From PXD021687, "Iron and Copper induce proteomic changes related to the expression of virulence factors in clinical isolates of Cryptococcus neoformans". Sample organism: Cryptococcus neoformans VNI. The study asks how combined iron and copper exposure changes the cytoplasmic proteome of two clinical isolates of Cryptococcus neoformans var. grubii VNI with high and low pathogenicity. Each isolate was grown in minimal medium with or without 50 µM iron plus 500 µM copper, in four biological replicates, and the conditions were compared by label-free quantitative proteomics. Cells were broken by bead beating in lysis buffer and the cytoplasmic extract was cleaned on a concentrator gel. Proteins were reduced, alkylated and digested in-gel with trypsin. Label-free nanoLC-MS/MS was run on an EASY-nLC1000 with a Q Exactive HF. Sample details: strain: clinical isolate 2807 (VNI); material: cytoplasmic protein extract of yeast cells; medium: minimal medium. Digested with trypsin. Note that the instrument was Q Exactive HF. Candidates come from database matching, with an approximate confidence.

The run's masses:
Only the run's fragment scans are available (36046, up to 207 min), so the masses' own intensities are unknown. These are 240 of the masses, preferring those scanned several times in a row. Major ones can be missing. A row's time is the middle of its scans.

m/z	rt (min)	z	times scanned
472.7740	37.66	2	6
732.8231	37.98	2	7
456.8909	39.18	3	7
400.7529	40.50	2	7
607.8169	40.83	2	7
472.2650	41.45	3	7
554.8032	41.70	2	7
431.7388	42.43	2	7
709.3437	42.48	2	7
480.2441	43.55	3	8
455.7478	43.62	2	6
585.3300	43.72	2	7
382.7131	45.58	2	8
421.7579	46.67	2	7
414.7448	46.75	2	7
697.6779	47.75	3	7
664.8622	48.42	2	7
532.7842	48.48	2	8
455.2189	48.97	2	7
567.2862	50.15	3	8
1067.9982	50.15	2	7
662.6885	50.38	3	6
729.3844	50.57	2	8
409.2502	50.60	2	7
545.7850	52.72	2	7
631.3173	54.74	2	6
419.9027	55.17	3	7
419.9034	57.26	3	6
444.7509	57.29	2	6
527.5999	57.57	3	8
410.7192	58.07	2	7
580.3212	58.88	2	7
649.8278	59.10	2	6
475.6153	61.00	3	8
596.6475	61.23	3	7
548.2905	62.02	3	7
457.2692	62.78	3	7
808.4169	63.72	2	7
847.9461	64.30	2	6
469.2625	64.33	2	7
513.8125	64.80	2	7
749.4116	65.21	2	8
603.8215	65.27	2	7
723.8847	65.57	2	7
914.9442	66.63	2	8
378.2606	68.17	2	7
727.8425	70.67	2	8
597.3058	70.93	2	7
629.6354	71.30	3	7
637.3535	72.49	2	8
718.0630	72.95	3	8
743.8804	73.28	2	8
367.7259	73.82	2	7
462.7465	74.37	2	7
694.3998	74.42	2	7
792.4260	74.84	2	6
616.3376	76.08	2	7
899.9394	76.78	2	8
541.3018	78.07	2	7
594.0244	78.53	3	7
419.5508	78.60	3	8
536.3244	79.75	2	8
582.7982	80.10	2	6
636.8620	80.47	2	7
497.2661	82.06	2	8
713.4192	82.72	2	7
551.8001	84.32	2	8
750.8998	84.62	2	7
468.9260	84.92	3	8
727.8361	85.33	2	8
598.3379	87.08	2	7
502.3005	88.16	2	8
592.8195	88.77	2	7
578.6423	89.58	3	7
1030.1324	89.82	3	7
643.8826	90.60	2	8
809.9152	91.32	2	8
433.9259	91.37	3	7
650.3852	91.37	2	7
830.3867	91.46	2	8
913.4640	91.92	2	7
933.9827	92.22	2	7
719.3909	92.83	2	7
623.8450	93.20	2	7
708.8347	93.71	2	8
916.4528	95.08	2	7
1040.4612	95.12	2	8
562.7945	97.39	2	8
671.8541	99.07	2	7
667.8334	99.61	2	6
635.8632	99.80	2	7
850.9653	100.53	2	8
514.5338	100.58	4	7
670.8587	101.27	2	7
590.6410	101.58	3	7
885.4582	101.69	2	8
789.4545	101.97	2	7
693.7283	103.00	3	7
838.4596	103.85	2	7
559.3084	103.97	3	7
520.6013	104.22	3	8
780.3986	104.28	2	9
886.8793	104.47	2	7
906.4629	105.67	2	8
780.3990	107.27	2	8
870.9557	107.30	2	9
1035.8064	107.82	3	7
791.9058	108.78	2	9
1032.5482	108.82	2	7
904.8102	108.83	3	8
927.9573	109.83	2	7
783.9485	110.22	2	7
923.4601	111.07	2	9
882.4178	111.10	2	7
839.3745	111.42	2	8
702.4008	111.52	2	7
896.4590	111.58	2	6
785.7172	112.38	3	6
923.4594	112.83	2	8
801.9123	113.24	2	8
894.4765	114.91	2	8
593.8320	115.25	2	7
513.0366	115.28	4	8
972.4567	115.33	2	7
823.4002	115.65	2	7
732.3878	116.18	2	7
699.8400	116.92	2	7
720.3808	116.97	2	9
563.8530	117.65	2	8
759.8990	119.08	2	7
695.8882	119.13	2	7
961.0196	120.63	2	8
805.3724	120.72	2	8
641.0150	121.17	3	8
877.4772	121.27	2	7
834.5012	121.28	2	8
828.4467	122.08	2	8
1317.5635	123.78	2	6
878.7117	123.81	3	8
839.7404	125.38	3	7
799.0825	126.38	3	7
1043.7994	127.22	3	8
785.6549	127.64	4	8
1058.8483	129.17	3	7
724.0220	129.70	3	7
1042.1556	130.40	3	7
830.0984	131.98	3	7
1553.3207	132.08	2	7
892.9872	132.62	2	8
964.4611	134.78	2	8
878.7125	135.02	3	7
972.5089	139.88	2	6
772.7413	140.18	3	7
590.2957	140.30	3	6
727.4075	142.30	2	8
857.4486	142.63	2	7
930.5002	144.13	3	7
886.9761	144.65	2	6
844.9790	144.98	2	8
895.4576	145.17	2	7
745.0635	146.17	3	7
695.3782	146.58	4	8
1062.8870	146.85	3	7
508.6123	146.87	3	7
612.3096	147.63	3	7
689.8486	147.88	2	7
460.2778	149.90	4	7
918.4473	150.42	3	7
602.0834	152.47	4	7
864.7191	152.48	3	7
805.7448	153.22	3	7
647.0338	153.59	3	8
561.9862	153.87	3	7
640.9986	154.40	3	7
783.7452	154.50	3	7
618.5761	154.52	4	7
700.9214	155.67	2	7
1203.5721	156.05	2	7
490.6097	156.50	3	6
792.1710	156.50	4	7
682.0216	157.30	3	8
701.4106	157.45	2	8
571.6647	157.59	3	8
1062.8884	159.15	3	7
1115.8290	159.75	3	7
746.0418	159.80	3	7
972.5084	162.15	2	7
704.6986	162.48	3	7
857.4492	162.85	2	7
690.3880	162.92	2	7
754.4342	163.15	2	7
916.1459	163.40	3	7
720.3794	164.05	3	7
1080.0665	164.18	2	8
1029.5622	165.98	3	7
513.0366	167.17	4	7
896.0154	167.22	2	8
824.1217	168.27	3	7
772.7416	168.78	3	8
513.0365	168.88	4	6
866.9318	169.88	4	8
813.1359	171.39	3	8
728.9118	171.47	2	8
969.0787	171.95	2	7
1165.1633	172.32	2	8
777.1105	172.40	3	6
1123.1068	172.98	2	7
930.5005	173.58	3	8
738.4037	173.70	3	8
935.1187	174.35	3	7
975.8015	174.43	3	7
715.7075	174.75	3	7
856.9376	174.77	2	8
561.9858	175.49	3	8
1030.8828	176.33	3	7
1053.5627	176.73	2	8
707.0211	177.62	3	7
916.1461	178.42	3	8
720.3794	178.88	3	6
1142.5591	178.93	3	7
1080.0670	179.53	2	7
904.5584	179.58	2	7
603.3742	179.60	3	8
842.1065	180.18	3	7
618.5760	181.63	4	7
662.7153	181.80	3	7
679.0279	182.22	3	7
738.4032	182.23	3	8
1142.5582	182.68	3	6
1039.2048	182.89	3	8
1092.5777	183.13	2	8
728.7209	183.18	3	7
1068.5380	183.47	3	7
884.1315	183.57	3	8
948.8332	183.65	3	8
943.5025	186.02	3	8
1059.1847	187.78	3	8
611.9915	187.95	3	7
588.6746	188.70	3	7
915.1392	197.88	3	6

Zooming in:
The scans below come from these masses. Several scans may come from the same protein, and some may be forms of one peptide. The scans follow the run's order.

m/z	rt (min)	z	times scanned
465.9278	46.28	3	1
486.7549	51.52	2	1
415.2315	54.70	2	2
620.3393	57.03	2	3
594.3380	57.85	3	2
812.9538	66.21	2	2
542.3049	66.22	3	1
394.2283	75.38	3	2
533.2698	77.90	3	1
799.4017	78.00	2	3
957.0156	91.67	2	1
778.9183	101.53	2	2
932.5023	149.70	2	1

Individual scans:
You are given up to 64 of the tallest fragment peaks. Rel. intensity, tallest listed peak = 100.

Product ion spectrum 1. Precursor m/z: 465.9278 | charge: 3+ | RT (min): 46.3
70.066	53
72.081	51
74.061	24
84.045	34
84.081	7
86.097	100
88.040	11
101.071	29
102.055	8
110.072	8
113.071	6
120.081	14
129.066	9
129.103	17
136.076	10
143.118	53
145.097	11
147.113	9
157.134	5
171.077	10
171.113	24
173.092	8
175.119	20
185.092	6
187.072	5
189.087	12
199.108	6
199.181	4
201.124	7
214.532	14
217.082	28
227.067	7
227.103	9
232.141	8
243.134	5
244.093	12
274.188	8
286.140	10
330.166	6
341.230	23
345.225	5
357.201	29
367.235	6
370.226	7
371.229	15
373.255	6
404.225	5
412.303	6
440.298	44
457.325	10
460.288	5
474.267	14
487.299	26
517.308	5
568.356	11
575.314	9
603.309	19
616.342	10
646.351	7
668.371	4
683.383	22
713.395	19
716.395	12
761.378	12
Peaks accounted for:
L/I immonium: 86.097
P immonium: 70.066
AV-CO internal: 143.118
V immonium: 72.081
b_4: 440.298
E-H2O immonium: 84.045
Q immonium: 101.071
y_6²⁺: 357.201
y_4: 487.299
AV internal: 171.113
b_3: 341.230
b_6: 683.383
y_1: 175.119
y_6: 713.395
QD internal: 244.093
D immonium: 88.040
b_5: 568.356
y_5: 616.342
PE internal: 227.103
y_2: 274.188
E immonium: 102.055
a_4: 412.303
y_3: 373.255
PE-CO internal: 199.108
Shortlist:
* RIAVQDPENVVR	confident, 99%
Protein: Coatomer subunit alpha (CNAG_03554, J9VR74)
Probable second peptide in the scan: TDLEEIGR (2+, m/z 466.74): b_2 217.082, y_2 232.141, b_3 330.166, y_3 345.225, y_4 474.267, y_5 603.309, y_6 716.395

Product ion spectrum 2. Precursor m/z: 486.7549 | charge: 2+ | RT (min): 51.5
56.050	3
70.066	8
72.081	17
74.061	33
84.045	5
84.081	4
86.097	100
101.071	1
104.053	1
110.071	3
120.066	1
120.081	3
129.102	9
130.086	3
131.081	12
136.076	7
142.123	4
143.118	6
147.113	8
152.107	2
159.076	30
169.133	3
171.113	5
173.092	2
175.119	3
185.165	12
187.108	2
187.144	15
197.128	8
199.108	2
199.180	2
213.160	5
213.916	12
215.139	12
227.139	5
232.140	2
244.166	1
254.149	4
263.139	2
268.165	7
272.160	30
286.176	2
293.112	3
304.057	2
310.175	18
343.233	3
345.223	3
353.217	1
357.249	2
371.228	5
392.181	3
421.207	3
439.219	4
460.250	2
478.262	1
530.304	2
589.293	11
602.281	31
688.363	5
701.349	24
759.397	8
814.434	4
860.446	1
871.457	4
Peaks accounted for:
L/I immonium: 86.097
a_1: 74.061
y_4: 602.281
b_3: 272.160
b_2: 159.076
y_5: 701.349
y_2: 310.175
V immonium: 72.081
a_2: 131.081
LV-CO internal: 185.165
y_1-H2O: 129.102
y_1: 147.113
Y immonium: 136.076
GL-CO internal: 143.118
GL internal: 171.113
LV internal: 213.160
b_4: 371.228
E-H2O immonium: 84.045
y_3: 439.219
y_6: 814.434
K-NH3 immonium: 84.081
y_7: 871.457
b_3-H2O: 254.149
y_1-NH3: 130.086
a_4: 343.233
YE internal: 293.112
y_3-H2O: 421.207
VYE internal: 392.181
VY internal: 263.139
a_3: 244.166
b_4-H2O: 353.217
Shortlist:
* TGLVYEYK	confident, 99%
Protein: Uncharacterized protein (CNAG_05309, J9VMB2)
Probable second peptide in the scan: LTAVEDLGR (2+, m/z 487.27): y_1 175.119, b_2 215.139, y_2 232.140, b_3 286.176, y_3 345.223, y_4 460.250, y_5 589.293, y_6 688.363, y_7 759.397, y_8 860.446

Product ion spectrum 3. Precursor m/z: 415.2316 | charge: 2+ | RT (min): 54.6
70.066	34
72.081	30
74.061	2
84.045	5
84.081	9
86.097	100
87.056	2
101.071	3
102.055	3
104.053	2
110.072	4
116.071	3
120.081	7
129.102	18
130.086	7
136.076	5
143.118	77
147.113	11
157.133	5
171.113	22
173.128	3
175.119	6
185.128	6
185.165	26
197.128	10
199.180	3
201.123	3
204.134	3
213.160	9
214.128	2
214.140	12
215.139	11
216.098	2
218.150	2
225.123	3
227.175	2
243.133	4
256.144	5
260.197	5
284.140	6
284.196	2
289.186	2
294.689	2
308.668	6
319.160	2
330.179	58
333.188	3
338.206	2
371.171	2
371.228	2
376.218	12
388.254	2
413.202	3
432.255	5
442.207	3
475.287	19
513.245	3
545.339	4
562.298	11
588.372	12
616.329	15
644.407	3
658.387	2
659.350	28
Peaks accounted for:
L/I immonium: 86.097
a_2: 143.118
y_6²⁺: 330.179
P immonium: 70.066
y_6: 659.350
b_2: 171.113
y_1-H2O: 129.102
y_4: 376.218
y_1: 147.113
y_5: 562.298
K-NH3 immonium: 84.081
y_1-NH3: 130.086
PW internal: 284.140
PW-CO internal: 256.144
PWSAA internal: 513.245
y_2-NH3: 201.123
PWSA internal: 442.207
PWS internal: 371.171
y_3: 289.186
y_2: 218.150
Shortlist:
* GLPWSAAK	confident, 99%
Protein: Acylpyruvate hydrolase (CNAG_04690, J9VTE8)

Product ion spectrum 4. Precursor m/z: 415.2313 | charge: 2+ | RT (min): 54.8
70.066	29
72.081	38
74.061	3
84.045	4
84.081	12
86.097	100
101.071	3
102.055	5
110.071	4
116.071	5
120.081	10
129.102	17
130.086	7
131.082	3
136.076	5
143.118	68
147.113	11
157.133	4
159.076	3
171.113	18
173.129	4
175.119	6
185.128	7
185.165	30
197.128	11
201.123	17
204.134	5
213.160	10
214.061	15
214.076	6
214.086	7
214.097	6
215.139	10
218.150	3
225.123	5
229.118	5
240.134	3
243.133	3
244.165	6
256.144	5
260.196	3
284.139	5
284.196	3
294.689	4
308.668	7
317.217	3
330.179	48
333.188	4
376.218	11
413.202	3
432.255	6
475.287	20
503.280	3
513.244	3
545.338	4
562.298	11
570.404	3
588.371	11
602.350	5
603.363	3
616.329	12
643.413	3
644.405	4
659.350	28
The same precursor as scan 3 and at about the same time. The peaks in common include that scan's b_2, y_1, y_2, y_4, y_5, y_6 and y_6²⁺.
Peaks accounted for:
L/I immonium: 86.097
a_2: 143.118
y_6²⁺: 330.179
P immonium: 70.066
y_6: 659.350
b_2: 171.113
y_1-H2O: 129.102
y_2-NH3: 201.123
K-NH3 immonium: 84.081
y_4: 376.218
y_1: 147.113
y_5: 562.298
y_1-NH3: 130.086
PW-CO internal: 256.144
PW internal: 284.139
y_2: 218.150
SA internal: 159.076
PWSAA internal: 513.244
SA-CO internal: 131.082
Shortlist:
* GLPWSAAK	confident, 98%
Protein: Acylpyruvate hydrolase (CNAG_04690, J9VTE8)

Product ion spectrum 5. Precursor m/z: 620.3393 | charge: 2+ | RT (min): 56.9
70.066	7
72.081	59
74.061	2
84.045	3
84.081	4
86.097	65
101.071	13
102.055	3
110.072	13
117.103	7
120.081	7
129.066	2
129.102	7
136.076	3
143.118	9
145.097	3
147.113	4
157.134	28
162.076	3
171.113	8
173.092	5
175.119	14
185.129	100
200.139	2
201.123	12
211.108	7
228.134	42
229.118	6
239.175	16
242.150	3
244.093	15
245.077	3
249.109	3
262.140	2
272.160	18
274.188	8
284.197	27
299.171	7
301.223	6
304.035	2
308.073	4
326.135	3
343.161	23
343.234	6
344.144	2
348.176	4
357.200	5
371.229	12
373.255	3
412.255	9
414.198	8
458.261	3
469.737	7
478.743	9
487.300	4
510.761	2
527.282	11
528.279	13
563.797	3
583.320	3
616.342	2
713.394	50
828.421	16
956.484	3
Relative to scan 1, the neutral mass is about 156.10 Da lighter. Shared peaks include scan 1's y_1, y_2, y_3, y_4, y_5, y_6 and y_6²⁺. Shifted by that mass: that scan's b_3 to 185.129 (b_2 here), b_4 to 284.197 (b_3 here), b_5 to 412.255 (b_4 here), b_6 to 527.282 (b_5 here).
Peaks accounted for:
b_2: 185.129
L/I immonium: 86.097
V immonium: 72.081
y_6: 713.394
VQ internal: 228.134
a_2: 157.134
b_3: 284.197
VQD internal: 343.161
y_7: 828.421
QD internal: 244.093
y_1: 175.119
Q immonium: 101.071
y_9²⁺: 528.279
b_5: 527.282
AV-CO internal: 143.118
b_4: 412.255
y_8²⁺: 478.743
AV internal: 171.113
y_2: 274.188
AVQD internal: 414.198
y_8-H2O²⁺: 469.737
AVQ internal: 299.171
P immonium: 70.066
y_6²⁺: 357.200
y_4: 487.300
y_3: 373.255
E-H2O immonium: 84.045
E immonium: 102.055
y_10²⁺: 563.797
y_8: 956.484
VQ-CO internal: 200.139
y_5: 616.342
Shortlist:
* IAVQDPENVVR	confident, 99%
Protein: Coatomer subunit alpha (CNAG_03554, J9VR74)

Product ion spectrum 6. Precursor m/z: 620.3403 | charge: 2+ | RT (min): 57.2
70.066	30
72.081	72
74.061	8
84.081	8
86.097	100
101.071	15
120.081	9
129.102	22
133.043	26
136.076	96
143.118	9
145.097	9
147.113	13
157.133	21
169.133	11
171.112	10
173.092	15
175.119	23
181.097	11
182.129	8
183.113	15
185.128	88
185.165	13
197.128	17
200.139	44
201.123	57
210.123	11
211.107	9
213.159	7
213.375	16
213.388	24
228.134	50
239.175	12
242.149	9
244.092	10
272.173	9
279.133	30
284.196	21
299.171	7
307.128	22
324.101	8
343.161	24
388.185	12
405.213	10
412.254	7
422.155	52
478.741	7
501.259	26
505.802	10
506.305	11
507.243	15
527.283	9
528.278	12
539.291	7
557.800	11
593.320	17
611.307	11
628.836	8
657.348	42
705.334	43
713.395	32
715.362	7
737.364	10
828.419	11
Same precursor as scan 5 and at about the same time. Recurring here: scan 5's b_3, b_4, b_5, y_1, y_6, y_7, y_8²⁺ and y_9²⁺.
Peaks accounted for:
L/I immonium: 86.097
b_2: 185.128
V immonium: 72.081
y_6: 713.395
P immonium: 70.066
VQD internal: 343.161
y_1: 175.119
a_2: 157.133
b_3: 284.196
Q immonium: 101.071
y_9²⁺: 528.278
y_7: 828.419
b_5: 527.283
y_8²⁺: 478.741
b_4: 412.254
AVQ internal: 299.171
Shortlist:
* IAVQDPENVVR	confident, 99%
Protein: Coatomer subunit alpha (CNAG_03554, J9VR74)

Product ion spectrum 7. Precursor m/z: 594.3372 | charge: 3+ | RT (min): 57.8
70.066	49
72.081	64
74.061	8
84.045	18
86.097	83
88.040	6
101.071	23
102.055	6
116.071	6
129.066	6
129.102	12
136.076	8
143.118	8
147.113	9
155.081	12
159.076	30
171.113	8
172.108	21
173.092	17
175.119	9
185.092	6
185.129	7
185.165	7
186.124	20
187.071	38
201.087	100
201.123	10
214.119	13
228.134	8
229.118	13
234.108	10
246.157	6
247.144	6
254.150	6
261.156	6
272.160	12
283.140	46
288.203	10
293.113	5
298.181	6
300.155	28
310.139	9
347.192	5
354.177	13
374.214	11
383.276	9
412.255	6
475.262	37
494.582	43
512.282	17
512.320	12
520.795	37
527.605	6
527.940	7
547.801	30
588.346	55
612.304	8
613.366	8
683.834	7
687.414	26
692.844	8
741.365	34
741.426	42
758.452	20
Peaks accounted for:
L/I immonium: 86.097
V immonium: 72.081
y_5: 588.346
P immonium: 70.066
QPG internal: 283.140
b_6: 741.426
y_10²⁺: 520.795
y_4: 475.262
b_10²⁺: 547.801
y_6: 687.414
Q immonium: 101.071
y_7: 758.452
E-H2O immonium: 84.045
b_9²⁺: 512.282
PGQA internal: 354.177
PG internal: 155.081
b_4: 512.320
y_3: 374.214
y_1: 175.119
b_3: 383.276
T immonium: 74.061
AV-CO internal: 143.118
b_5: 613.366
AV internal: 171.113
y_2: 246.157
b_5-H2O²⁺: 298.181
QAVL internal: 412.255
E immonium: 102.055
Shortlist:
* RLIETQPGQAVLTQAR	confident, 99%
Protein: Coatomer subunit alpha (CNAG_03554, J9VR74)

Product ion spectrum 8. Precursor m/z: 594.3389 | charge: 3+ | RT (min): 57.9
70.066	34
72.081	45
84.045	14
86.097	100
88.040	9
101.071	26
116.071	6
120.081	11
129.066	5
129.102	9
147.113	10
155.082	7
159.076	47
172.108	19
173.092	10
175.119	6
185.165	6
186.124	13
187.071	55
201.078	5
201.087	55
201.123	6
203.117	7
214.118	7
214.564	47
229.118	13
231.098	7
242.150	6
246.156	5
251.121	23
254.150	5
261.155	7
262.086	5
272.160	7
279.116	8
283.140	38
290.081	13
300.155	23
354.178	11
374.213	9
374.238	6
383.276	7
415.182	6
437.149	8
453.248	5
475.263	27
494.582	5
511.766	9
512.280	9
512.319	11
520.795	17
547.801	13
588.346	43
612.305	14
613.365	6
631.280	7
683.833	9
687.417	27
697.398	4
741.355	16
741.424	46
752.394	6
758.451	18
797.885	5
Same precursor as scan 7 and at about the same time. The peaks in common include scan 7's y_1, y_2, y_3, y_4, y_5, y_6, y_7 and y_10²⁺.
Peaks accounted for:
L/I immonium: 86.097
b_6: 741.424
V immonium: 72.081
y_5: 588.346
QPG internal: 283.140
P immonium: 70.066
y_6: 687.417
y_4: 475.263
Q immonium: 101.071
y_7: 758.451
y_10²⁺: 520.795
E-H2O immonium: 84.045
b_10²⁺: 547.801
PGQA internal: 354.178
b_4: 512.319
y_3: 374.213
b_9²⁺: 512.280
b_3: 383.276
b_5: 613.365
y_1: 175.119
y_2: 246.156
PGQAV internal: 453.248
Shortlist:
* RLIETQPGQAVLTQAR	confident, 99%
Protein: Coatomer subunit alpha (CNAG_03554, J9VR74)

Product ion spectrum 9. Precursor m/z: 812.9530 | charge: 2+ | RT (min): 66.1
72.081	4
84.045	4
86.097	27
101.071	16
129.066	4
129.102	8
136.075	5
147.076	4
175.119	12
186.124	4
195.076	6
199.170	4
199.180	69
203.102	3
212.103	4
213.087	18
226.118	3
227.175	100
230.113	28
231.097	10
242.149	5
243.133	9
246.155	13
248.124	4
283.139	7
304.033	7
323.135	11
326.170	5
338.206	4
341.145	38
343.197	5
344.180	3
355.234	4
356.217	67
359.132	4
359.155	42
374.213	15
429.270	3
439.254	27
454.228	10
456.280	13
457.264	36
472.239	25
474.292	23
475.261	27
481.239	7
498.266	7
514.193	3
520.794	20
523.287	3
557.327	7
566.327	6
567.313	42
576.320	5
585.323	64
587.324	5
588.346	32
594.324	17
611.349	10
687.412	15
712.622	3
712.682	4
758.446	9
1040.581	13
Compared with scan 7, this peptide measures about 156.10 Da lighter. The peaks in common include that scan's y_1, y_2, y_3, y_4, y_5, y_6, y_7 and y_10²⁺. Shifted by that mass: that scan's b_3 to 227.175 (b_2 here), b_4 to 356.217 (b_3 here), b_5 to 457.264 (b_4 here), b_6 to 585.323 (b_5 here).
Peaks accounted for:
b_2: 227.175
a_2: 199.180
b_3: 356.217
b_5: 585.323
b_5-H2O: 567.313
ETQ internal: 359.155
ETQ-H2O internal: 341.145
b_4: 457.264
y_5: 588.346
TQ internal: 230.113
y_4: 475.261
b_4-H2O: 439.254
L/I immonium: 86.097
IETQ internal: 472.239
y_10²⁺: 520.794
ET-H2O internal: 213.087
Q immonium: 101.071
y_3: 374.213
y_6: 687.412
y_2: 246.155
y_10: 1040.581
y_1: 175.119
ET internal: 231.097
y_7: 758.446
IE internal: 243.133
QPG internal: 283.139
a_5: 557.327
PGQAVL internal: 566.327
IET-H2O internal: 326.170
LTQ internal: 343.197
TQ-H2O internal: 212.103
b_3-H2O: 338.206
V immonium: 72.081
E-H2O immonium: 84.045
QP internal: 226.118
ET-CO internal: 203.102
a_4: 429.270
IET internal: 344.180
Shortlist:
* LIETQPGQAVLTQAR	confident, 99%
Protein: Coatomer subunit alpha (CNAG_03554, J9VR74)

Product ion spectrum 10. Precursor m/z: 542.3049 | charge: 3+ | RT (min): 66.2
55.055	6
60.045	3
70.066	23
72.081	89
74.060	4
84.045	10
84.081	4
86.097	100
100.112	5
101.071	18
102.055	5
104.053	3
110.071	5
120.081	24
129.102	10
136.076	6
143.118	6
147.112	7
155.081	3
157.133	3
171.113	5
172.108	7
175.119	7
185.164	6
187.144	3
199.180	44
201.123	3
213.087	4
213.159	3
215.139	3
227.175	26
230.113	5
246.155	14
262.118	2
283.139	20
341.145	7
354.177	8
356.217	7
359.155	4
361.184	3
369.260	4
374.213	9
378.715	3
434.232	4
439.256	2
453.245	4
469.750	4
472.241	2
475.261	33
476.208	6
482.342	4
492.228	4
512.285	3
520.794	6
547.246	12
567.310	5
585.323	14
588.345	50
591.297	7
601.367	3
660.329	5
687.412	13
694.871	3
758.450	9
Same neutral mass as scan 9, in a different charge state and at about the same time. Recurring here: scan 9's y_1, y_2, y_3, y_4, y_5, y_6, y_7 and y_10²⁺.
Peaks accounted for:
L/I immonium: 86.097
V immonium: 72.081
y_5: 588.345
a_2: 199.180
y_4: 475.261
b_2: 227.175
P immonium: 70.066
QPG internal: 283.139
Q immonium: 101.071
b_5: 585.323
y_2: 246.155
y_6: 687.412
E-H2O immonium: 84.045
y_7: 758.450
y_3: 374.213
PGQA internal: 354.177
y_1: 175.119
ETQ-H2O internal: 341.145
b_3: 356.217
y_10²⁺: 520.794
VL-CO internal: 185.164
AV-CO internal: 143.118
AV internal: 171.113
TQ internal: 230.113
E immonium: 102.055
b_5-H2O: 567.310
ETQ internal: 359.155
T immonium: 74.060
PGQAV internal: 453.245
VL internal: 213.159
PG internal: 155.081
LT internal: 215.139
y_10-NH3²⁺: 512.285
LT-CO internal: 187.144
b_4-H2O: 439.256
IETQ internal: 472.241
Shortlist:
* LIETQPGQAVLTQAR	confident, 99%
Protein: Coatomer subunit alpha (CNAG_03554, J9VR74)

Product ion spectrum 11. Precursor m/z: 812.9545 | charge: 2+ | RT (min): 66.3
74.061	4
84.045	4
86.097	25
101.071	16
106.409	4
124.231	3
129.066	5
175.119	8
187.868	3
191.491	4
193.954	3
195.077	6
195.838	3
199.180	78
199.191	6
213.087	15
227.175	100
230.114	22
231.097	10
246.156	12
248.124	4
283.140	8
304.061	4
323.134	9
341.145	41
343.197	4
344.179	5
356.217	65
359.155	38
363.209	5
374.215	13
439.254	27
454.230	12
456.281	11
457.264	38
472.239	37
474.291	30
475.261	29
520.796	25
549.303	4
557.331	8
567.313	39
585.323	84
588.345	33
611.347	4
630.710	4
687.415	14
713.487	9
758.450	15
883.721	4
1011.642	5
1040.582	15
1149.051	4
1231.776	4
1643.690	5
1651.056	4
The same neutral mass as scan 10, in a different charge state and at about the same time. The peaks in common include that scan's y_1, y_2, y_3, y_4, y_5, y_6, y_7 and y_10²⁺.
Peaks accounted for:
b_2: 227.175
b_5: 585.323
a_2: 199.180
b_3: 356.217
ETQ-H2O internal: 341.145
b_5-H2O: 567.313
b_4: 457.264
ETQ internal: 359.155
IETQ internal: 472.239
y_5: 588.345
y_4: 475.261
b_4-H2O: 439.254
y_10²⁺: 520.796
L/I immonium: 86.097
TQ internal: 230.114
Q immonium: 101.071
y_10: 1040.582
y_7: 758.450
ET-H2O internal: 213.087
y_6: 687.415
y_3: 374.215
y_2: 246.156
ET internal: 231.097
y_1: 175.119
a_5: 557.331
QPG internal: 283.140
IET internal: 344.179
LTQ internal: 343.197
T immonium: 74.061
E-H2O immonium: 84.045
Shortlist:
* LIETQPGQAVLTQAR	confident, 99%
Protein: Coatomer subunit alpha (CNAG_03554, J9VR74)

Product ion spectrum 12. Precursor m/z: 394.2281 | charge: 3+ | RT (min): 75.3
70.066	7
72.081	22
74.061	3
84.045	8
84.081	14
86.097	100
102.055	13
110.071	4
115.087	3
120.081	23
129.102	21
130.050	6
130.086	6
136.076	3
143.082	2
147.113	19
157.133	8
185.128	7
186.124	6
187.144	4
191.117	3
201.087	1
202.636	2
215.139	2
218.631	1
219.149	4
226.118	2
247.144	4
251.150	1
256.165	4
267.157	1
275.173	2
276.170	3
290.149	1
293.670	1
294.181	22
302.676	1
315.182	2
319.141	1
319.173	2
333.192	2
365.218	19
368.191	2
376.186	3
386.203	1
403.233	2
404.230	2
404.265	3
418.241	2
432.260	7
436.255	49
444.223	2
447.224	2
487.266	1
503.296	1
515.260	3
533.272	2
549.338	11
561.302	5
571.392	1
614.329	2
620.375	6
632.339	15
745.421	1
Peaks accounted for:
L/I immonium: 86.097
y_4: 436.255
F immonium: 120.081
y_2: 294.181
V immonium: 72.081
y_1-H2O: 129.102
y_3: 365.218
y_1: 147.113
b_6: 632.339
K-NH3 immonium: 84.081
E immonium: 102.055
y_5: 549.338
AL-CO internal: 157.133
E-H2O immonium: 84.045
b_4: 432.260
AL internal: 185.128
y_1-NH3: 130.086
b_2: 186.124
y_6: 620.375
b_5: 561.302
FV-CO internal: 219.149
FV internal: 247.144
ALA internal: 256.165
y_1²⁺: 74.061
AA-CO internal: 115.087
y_2-H2O: 276.170
FVE internal: 376.186
a_4: 404.265
b_3: 333.192
b_3-H2O: 315.182
b_6-H2O: 614.329
AA internal: 143.082
FVEA internal: 447.224
LAAF internal: 403.233
y_5²⁺: 275.173
y_4-H2O: 418.241
AAF internal: 290.149
b_7: 745.421
y_4²⁺: 218.631
EA internal: 201.087
Shortlist:
* GKFVEALAAFK	confident, 99%
Protein: Coatomer subunit alpha (CNAG_03554, J9VR74)

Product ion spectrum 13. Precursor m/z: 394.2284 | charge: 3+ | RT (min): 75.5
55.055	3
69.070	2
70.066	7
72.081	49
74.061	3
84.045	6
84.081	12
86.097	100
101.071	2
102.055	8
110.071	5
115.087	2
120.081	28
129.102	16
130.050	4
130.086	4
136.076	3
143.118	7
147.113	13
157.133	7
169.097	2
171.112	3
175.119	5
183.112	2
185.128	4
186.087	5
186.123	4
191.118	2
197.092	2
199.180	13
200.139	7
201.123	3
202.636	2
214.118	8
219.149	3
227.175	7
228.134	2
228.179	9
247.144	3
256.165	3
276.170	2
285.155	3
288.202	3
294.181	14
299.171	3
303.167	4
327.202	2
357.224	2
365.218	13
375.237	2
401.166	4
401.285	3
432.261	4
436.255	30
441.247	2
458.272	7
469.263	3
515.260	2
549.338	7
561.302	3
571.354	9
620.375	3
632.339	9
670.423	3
Same precursor as scan 12 and at about the same time. Shared peaks include that scan's b_6, y_1, y_1²⁺, y_2, y_3, y_4, y_5 and y_6.
Peaks accounted for:
L/I immonium: 86.097
V immonium: 72.081
y_4: 436.255
F immonium: 120.081
y_1-H2O: 129.102
y_2: 294.181
y_3: 365.218
y_1: 147.113
K-NH3 immonium: 84.081
b_6: 632.339
E immonium: 102.055
AL-CO internal: 157.133
y_5: 549.338
E-H2O immonium: 84.045
y_1-NH3: 130.086
b_2: 186.123
b_4: 432.261
AL internal: 185.128
y_6: 620.375
b_5: 561.302
FV-CO internal: 219.149
ALA internal: 256.165
y_1²⁺: 74.061
FV internal: 247.144
y_2-H2O: 276.170
b_2-NH3: 169.097
y_3²⁺: 183.112
KFV internal: 375.237
ALAA internal: 327.202
Shortlist:
* GKFVEALAAFK	confident, 99%
Protein: Coatomer subunit alpha (CNAG_03554, J9VR74)

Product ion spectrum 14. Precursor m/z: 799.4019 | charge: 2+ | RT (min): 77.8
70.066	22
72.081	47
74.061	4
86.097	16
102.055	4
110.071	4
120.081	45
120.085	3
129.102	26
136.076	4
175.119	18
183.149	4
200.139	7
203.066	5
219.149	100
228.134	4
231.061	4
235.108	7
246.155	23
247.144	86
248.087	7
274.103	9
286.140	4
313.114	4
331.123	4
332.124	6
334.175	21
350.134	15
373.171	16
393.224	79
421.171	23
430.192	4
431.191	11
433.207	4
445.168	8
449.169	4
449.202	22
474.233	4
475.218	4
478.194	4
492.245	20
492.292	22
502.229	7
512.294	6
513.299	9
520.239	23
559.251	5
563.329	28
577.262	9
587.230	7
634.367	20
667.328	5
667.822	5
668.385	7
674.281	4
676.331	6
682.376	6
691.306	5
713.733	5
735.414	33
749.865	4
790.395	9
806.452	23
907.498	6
Peaks accounted for:
a_2: 219.149
b_2: 247.144
y_3: 393.224
V immonium: 72.081
F immonium: 120.081
y_7: 735.414
y_5: 563.329
y_2: 246.155
y_8: 806.452
b_5: 520.239
FSDA internal: 421.171
b_4: 449.202
y_4: 492.292
b_3: 334.175
y_6: 634.367
a_5: 492.245
y_1: 175.119
FSD internal: 350.134
b_4-H2O: 431.191
b_6: 577.262
prec-H2O²⁺: 790.395
SDA internal: 274.103
FS internal: 235.108
b_5-H2O: 502.229
y_9: 907.498
FSD-H2O internal: 332.124
y_14²⁺: 676.331
y_14-NH3²⁺: 667.822
b_6-H2O: 559.251
y_14-H2O²⁺: 667.328
b_7: 691.306
SD internal: 203.066
y_15²⁺: 749.865
T immonium: 74.061
SDAG internal: 331.123
b_7-NH3: 674.281
Shortlist:
* VFSDAGNTATAAVFAR	confident, 99%
Protein: Coatomer subunit alpha (CNAG_03554, J9VR74)

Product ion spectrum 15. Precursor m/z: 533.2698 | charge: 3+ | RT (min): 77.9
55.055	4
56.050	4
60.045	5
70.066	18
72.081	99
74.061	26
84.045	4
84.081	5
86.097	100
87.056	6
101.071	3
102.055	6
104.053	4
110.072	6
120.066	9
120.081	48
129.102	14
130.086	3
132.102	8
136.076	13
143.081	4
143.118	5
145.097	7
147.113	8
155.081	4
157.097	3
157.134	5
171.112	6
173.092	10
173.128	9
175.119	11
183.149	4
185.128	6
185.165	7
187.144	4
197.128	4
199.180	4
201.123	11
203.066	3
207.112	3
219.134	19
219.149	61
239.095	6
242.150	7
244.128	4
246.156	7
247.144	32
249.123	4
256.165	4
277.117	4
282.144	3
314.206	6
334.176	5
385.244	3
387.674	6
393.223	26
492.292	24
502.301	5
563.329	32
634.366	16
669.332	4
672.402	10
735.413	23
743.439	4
Same neutral mass as scan 14, in a different charge state and at about the same time. The peaks in common include scan 14's b_3, y_1, y_2, y_3, y_4, y_5, y_6 and y_7.
Peaks accounted for:
V immonium: 72.081
a_2: 219.149
F immonium: 120.081
y_5: 563.329
b_2: 247.144
y_3: 393.223
T immonium: 74.061
y_4: 492.292
y_7: 735.413
y_6: 634.366
y_1: 175.119
TA internal: 173.092
AAV internal: 242.150
TA-CO internal: 145.097
y_2: 246.156
AV internal: 171.112
N immonium: 87.056
b_3: 334.176
S immonium: 60.045
AV-CO internal: 143.118
AA internal: 143.081
ATA internal: 244.128
TA-H2O internal: 155.081
SD internal: 203.066
Shortlist:
* VFSDAGNTATAAVFAR	confident, 99%
Protein: Coatomer subunit alpha (CNAG_03554, J9VR74)

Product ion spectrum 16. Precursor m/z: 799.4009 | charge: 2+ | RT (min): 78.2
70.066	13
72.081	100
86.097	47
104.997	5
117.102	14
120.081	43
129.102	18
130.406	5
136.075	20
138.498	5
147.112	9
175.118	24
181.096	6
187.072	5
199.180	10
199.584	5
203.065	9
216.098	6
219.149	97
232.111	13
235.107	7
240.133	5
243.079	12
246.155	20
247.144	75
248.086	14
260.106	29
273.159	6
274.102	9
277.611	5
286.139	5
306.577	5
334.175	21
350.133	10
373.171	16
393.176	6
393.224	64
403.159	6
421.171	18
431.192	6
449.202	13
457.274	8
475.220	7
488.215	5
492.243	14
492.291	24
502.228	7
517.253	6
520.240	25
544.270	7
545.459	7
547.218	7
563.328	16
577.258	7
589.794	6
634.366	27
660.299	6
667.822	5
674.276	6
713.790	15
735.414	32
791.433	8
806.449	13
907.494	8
Same neutral mass as scan 15, in a different charge state and at about the same time. Recurring here: that scan's b_3, y_1, y_2, y_3, y_4, y_5, y_6 and y_7.
Peaks accounted for:
V immonium: 72.081
a_2: 219.149
b_2: 247.144
y_3: 393.224
F immonium: 120.081
y_7: 735.414
y_6: 634.366
b_5: 520.240
y_1: 175.118
y_4: 492.291
b_3: 334.175
y_2: 246.155
FSDA internal: 421.171
y_5: 563.328
a_5: 492.243
b_4: 449.202
y_8: 806.449
FSD internal: 350.133
SDA internal: 274.102
SD internal: 203.065
y_9: 907.494
FS internal: 235.107
b_5-H2O: 502.228
b_6: 577.258
b_7-NH3: 674.276
NT internal: 216.098
b_4-H2O: 431.192
y_14-NH3²⁺: 667.822
DA internal: 187.072
Shortlist:
* VFSDAGNTATAAVFAR	confident, 99%
Protein: Coatomer subunit alpha (CNAG_03554, J9VR74)

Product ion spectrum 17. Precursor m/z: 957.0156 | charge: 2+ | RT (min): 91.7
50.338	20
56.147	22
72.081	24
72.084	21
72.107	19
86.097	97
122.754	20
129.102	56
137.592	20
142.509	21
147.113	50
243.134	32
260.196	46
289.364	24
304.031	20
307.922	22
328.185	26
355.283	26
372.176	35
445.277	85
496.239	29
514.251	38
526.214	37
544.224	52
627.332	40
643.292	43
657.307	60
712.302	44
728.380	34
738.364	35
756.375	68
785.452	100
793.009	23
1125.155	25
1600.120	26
Peaks accounted for:
y_8: 785.452
L/I immonium: 86.097
y_4: 445.277
b_7: 756.375
b_6: 657.307
y_1-H2O: 129.102
b_5: 544.224
y_1: 147.113
y_2: 260.196
b_5-H2O: 526.214
b_7-H2O: 738.364
b_3: 372.176
a_7: 728.380
b_2: 243.134
DLV internal: 328.185
V immonium: 72.081
Shortlist:
* LEEGDLVLTGTPSGVGQIK	confident, 99%
Protein: Acylpyruvate hydrolase (CNAG_04690, J9VTE8)

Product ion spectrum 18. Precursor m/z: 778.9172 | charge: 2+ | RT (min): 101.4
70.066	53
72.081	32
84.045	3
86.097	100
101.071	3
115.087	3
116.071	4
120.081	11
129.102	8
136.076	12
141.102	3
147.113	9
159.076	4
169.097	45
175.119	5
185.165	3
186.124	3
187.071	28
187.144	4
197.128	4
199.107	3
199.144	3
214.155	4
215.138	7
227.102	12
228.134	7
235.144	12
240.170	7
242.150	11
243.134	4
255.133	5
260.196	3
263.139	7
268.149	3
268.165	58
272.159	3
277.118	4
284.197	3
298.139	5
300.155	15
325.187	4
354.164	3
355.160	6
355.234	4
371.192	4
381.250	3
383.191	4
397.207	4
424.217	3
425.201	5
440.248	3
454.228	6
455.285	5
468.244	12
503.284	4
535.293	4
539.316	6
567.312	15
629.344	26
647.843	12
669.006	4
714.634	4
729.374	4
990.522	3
Peaks accounted for:
L/I immonium: 86.097
PAV internal: 268.165
P immonium: 70.066
PA internal: 169.097
V immonium: 72.081
b_2: 187.071
y_11²⁺: 629.344
b_3: 300.155
b_6: 567.312
b_5: 468.244
Y immonium: 136.076
y_1: 147.113
y_1-H2O: 129.102
EL-CO internal: 215.138
LN internal: 228.134
a_6: 539.316
PLN internal: 325.187
a_2: 159.076
EL internal: 243.134
b_4: 397.207
VP internal: 197.128
y_4: 503.284
y_8: 990.522
PA-CO internal: 141.102
a_3: 272.159
LPAV internal: 381.250
E-H2O immonium: 84.045
a_5: 440.248
y_2: 260.196
Shortlist:
* DALPAVPLNYNELK	confident, 99%
Protein: Coatomer subunit alpha (CNAG_03554, J9VR74)

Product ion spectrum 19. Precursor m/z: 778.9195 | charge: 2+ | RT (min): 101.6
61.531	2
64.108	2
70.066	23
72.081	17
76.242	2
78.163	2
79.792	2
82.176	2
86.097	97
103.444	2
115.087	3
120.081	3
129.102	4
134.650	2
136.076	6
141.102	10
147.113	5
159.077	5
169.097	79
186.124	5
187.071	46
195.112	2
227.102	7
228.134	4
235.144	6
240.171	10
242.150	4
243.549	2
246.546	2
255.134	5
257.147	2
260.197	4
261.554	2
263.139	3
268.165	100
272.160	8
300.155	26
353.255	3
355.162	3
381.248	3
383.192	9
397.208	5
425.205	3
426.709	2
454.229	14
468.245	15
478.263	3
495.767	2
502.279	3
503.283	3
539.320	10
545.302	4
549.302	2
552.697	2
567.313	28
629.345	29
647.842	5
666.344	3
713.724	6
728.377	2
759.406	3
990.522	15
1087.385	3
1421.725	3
Same precursor as scan 18 and at about the same time. The peaks in common include that scan's b_4, b_5, b_6, y_1, y_2, y_4, y_8 and y_11²⁺.
Peaks accounted for:
PAV internal: 268.165
L/I immonium: 86.097
PA internal: 169.097
b_2: 187.071
y_11²⁺: 629.345
b_6: 567.313
b_3: 300.155
P immonium: 70.066
V immonium: 72.081
b_5: 468.245
y_8: 990.522
PA-CO internal: 141.102
a_6: 539.320
a_3: 272.160
Y immonium: 136.076
b_4: 397.208
a_2: 159.077
y_1: 147.113
LN internal: 228.134
y_9²⁺: 545.302
y_2: 260.197
y_1-H2O: 129.102
y_4: 503.283
y_5: 666.344
LPAV internal: 381.248
y_8²⁺: 495.767
b_6-H2O: 549.302
Shortlist:
* DALPAVPLNYNELK	confident, 99%
Protein: Coatomer subunit alpha (CNAG_03554, J9VR74)

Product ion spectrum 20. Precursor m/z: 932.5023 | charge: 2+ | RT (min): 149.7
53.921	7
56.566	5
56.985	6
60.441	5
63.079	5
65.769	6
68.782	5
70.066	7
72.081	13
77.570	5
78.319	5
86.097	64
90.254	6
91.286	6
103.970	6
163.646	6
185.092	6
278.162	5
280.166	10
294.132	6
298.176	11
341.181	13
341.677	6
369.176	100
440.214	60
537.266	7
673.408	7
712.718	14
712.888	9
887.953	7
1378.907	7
Peaks accounted for: nothing assigned
Shortlist: unassigned

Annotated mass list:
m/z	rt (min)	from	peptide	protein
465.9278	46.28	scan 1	RIAVQDPENVVR	Coatomer subunit alpha (J9VR74)
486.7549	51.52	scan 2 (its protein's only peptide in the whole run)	TGLVYEYK	Uncharacterized protein (J9VMB2) (rests on one peptide)
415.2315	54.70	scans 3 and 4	GLPWSAAK	Acylpyruvate hydrolase (J9VTE8)
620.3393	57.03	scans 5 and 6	IAVQDPENVVR	Coatomer subunit alpha (J9VR74)
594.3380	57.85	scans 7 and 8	RLIETQPGQAVLTQAR	Coatomer subunit alpha (J9VR74)
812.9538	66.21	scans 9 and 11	LIETQPGQAVLTQAR	Coatomer subunit alpha (J9VR74)
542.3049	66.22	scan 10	LIETQPGQAVLTQAR	Coatomer subunit alpha (J9VR74)
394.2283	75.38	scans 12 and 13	GKFVEALAAFK	Coatomer subunit alpha (J9VR74)
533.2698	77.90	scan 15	VFSDAGNTATAAVFAR	Coatomer subunit alpha (J9VR74)
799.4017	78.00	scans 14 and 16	VFSDAGNTATAAVFAR	Coatomer subunit alpha (J9VR74)
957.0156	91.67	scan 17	LEEGDLVLTGTPSGVGQIK	Acylpyruvate hydrolase (J9VTE8)
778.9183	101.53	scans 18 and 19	DALPAVPLNYNELK	Coatomer subunit alpha (J9VR74)
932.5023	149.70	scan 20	unlabelled	-

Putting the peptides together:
- Scans 1, 5, 6, 7, 8, 9, 10, 11, 12, 13, 14, 15, 16, 18 and 19: 7 peptides of Coatomer subunit alpha (CNAG_03554, J9VR74). These scans cover residues 995-1008, 1022-1032, 1074-1085 and 1113-1144 of its 1222 residues.
- Scans 3, 4 and 17: 2 peptides of Acylpyruvate hydrolase (CNAG_04690, J9VTE8). These scans cover residues 107-114 and 173-191 of its 228 residues.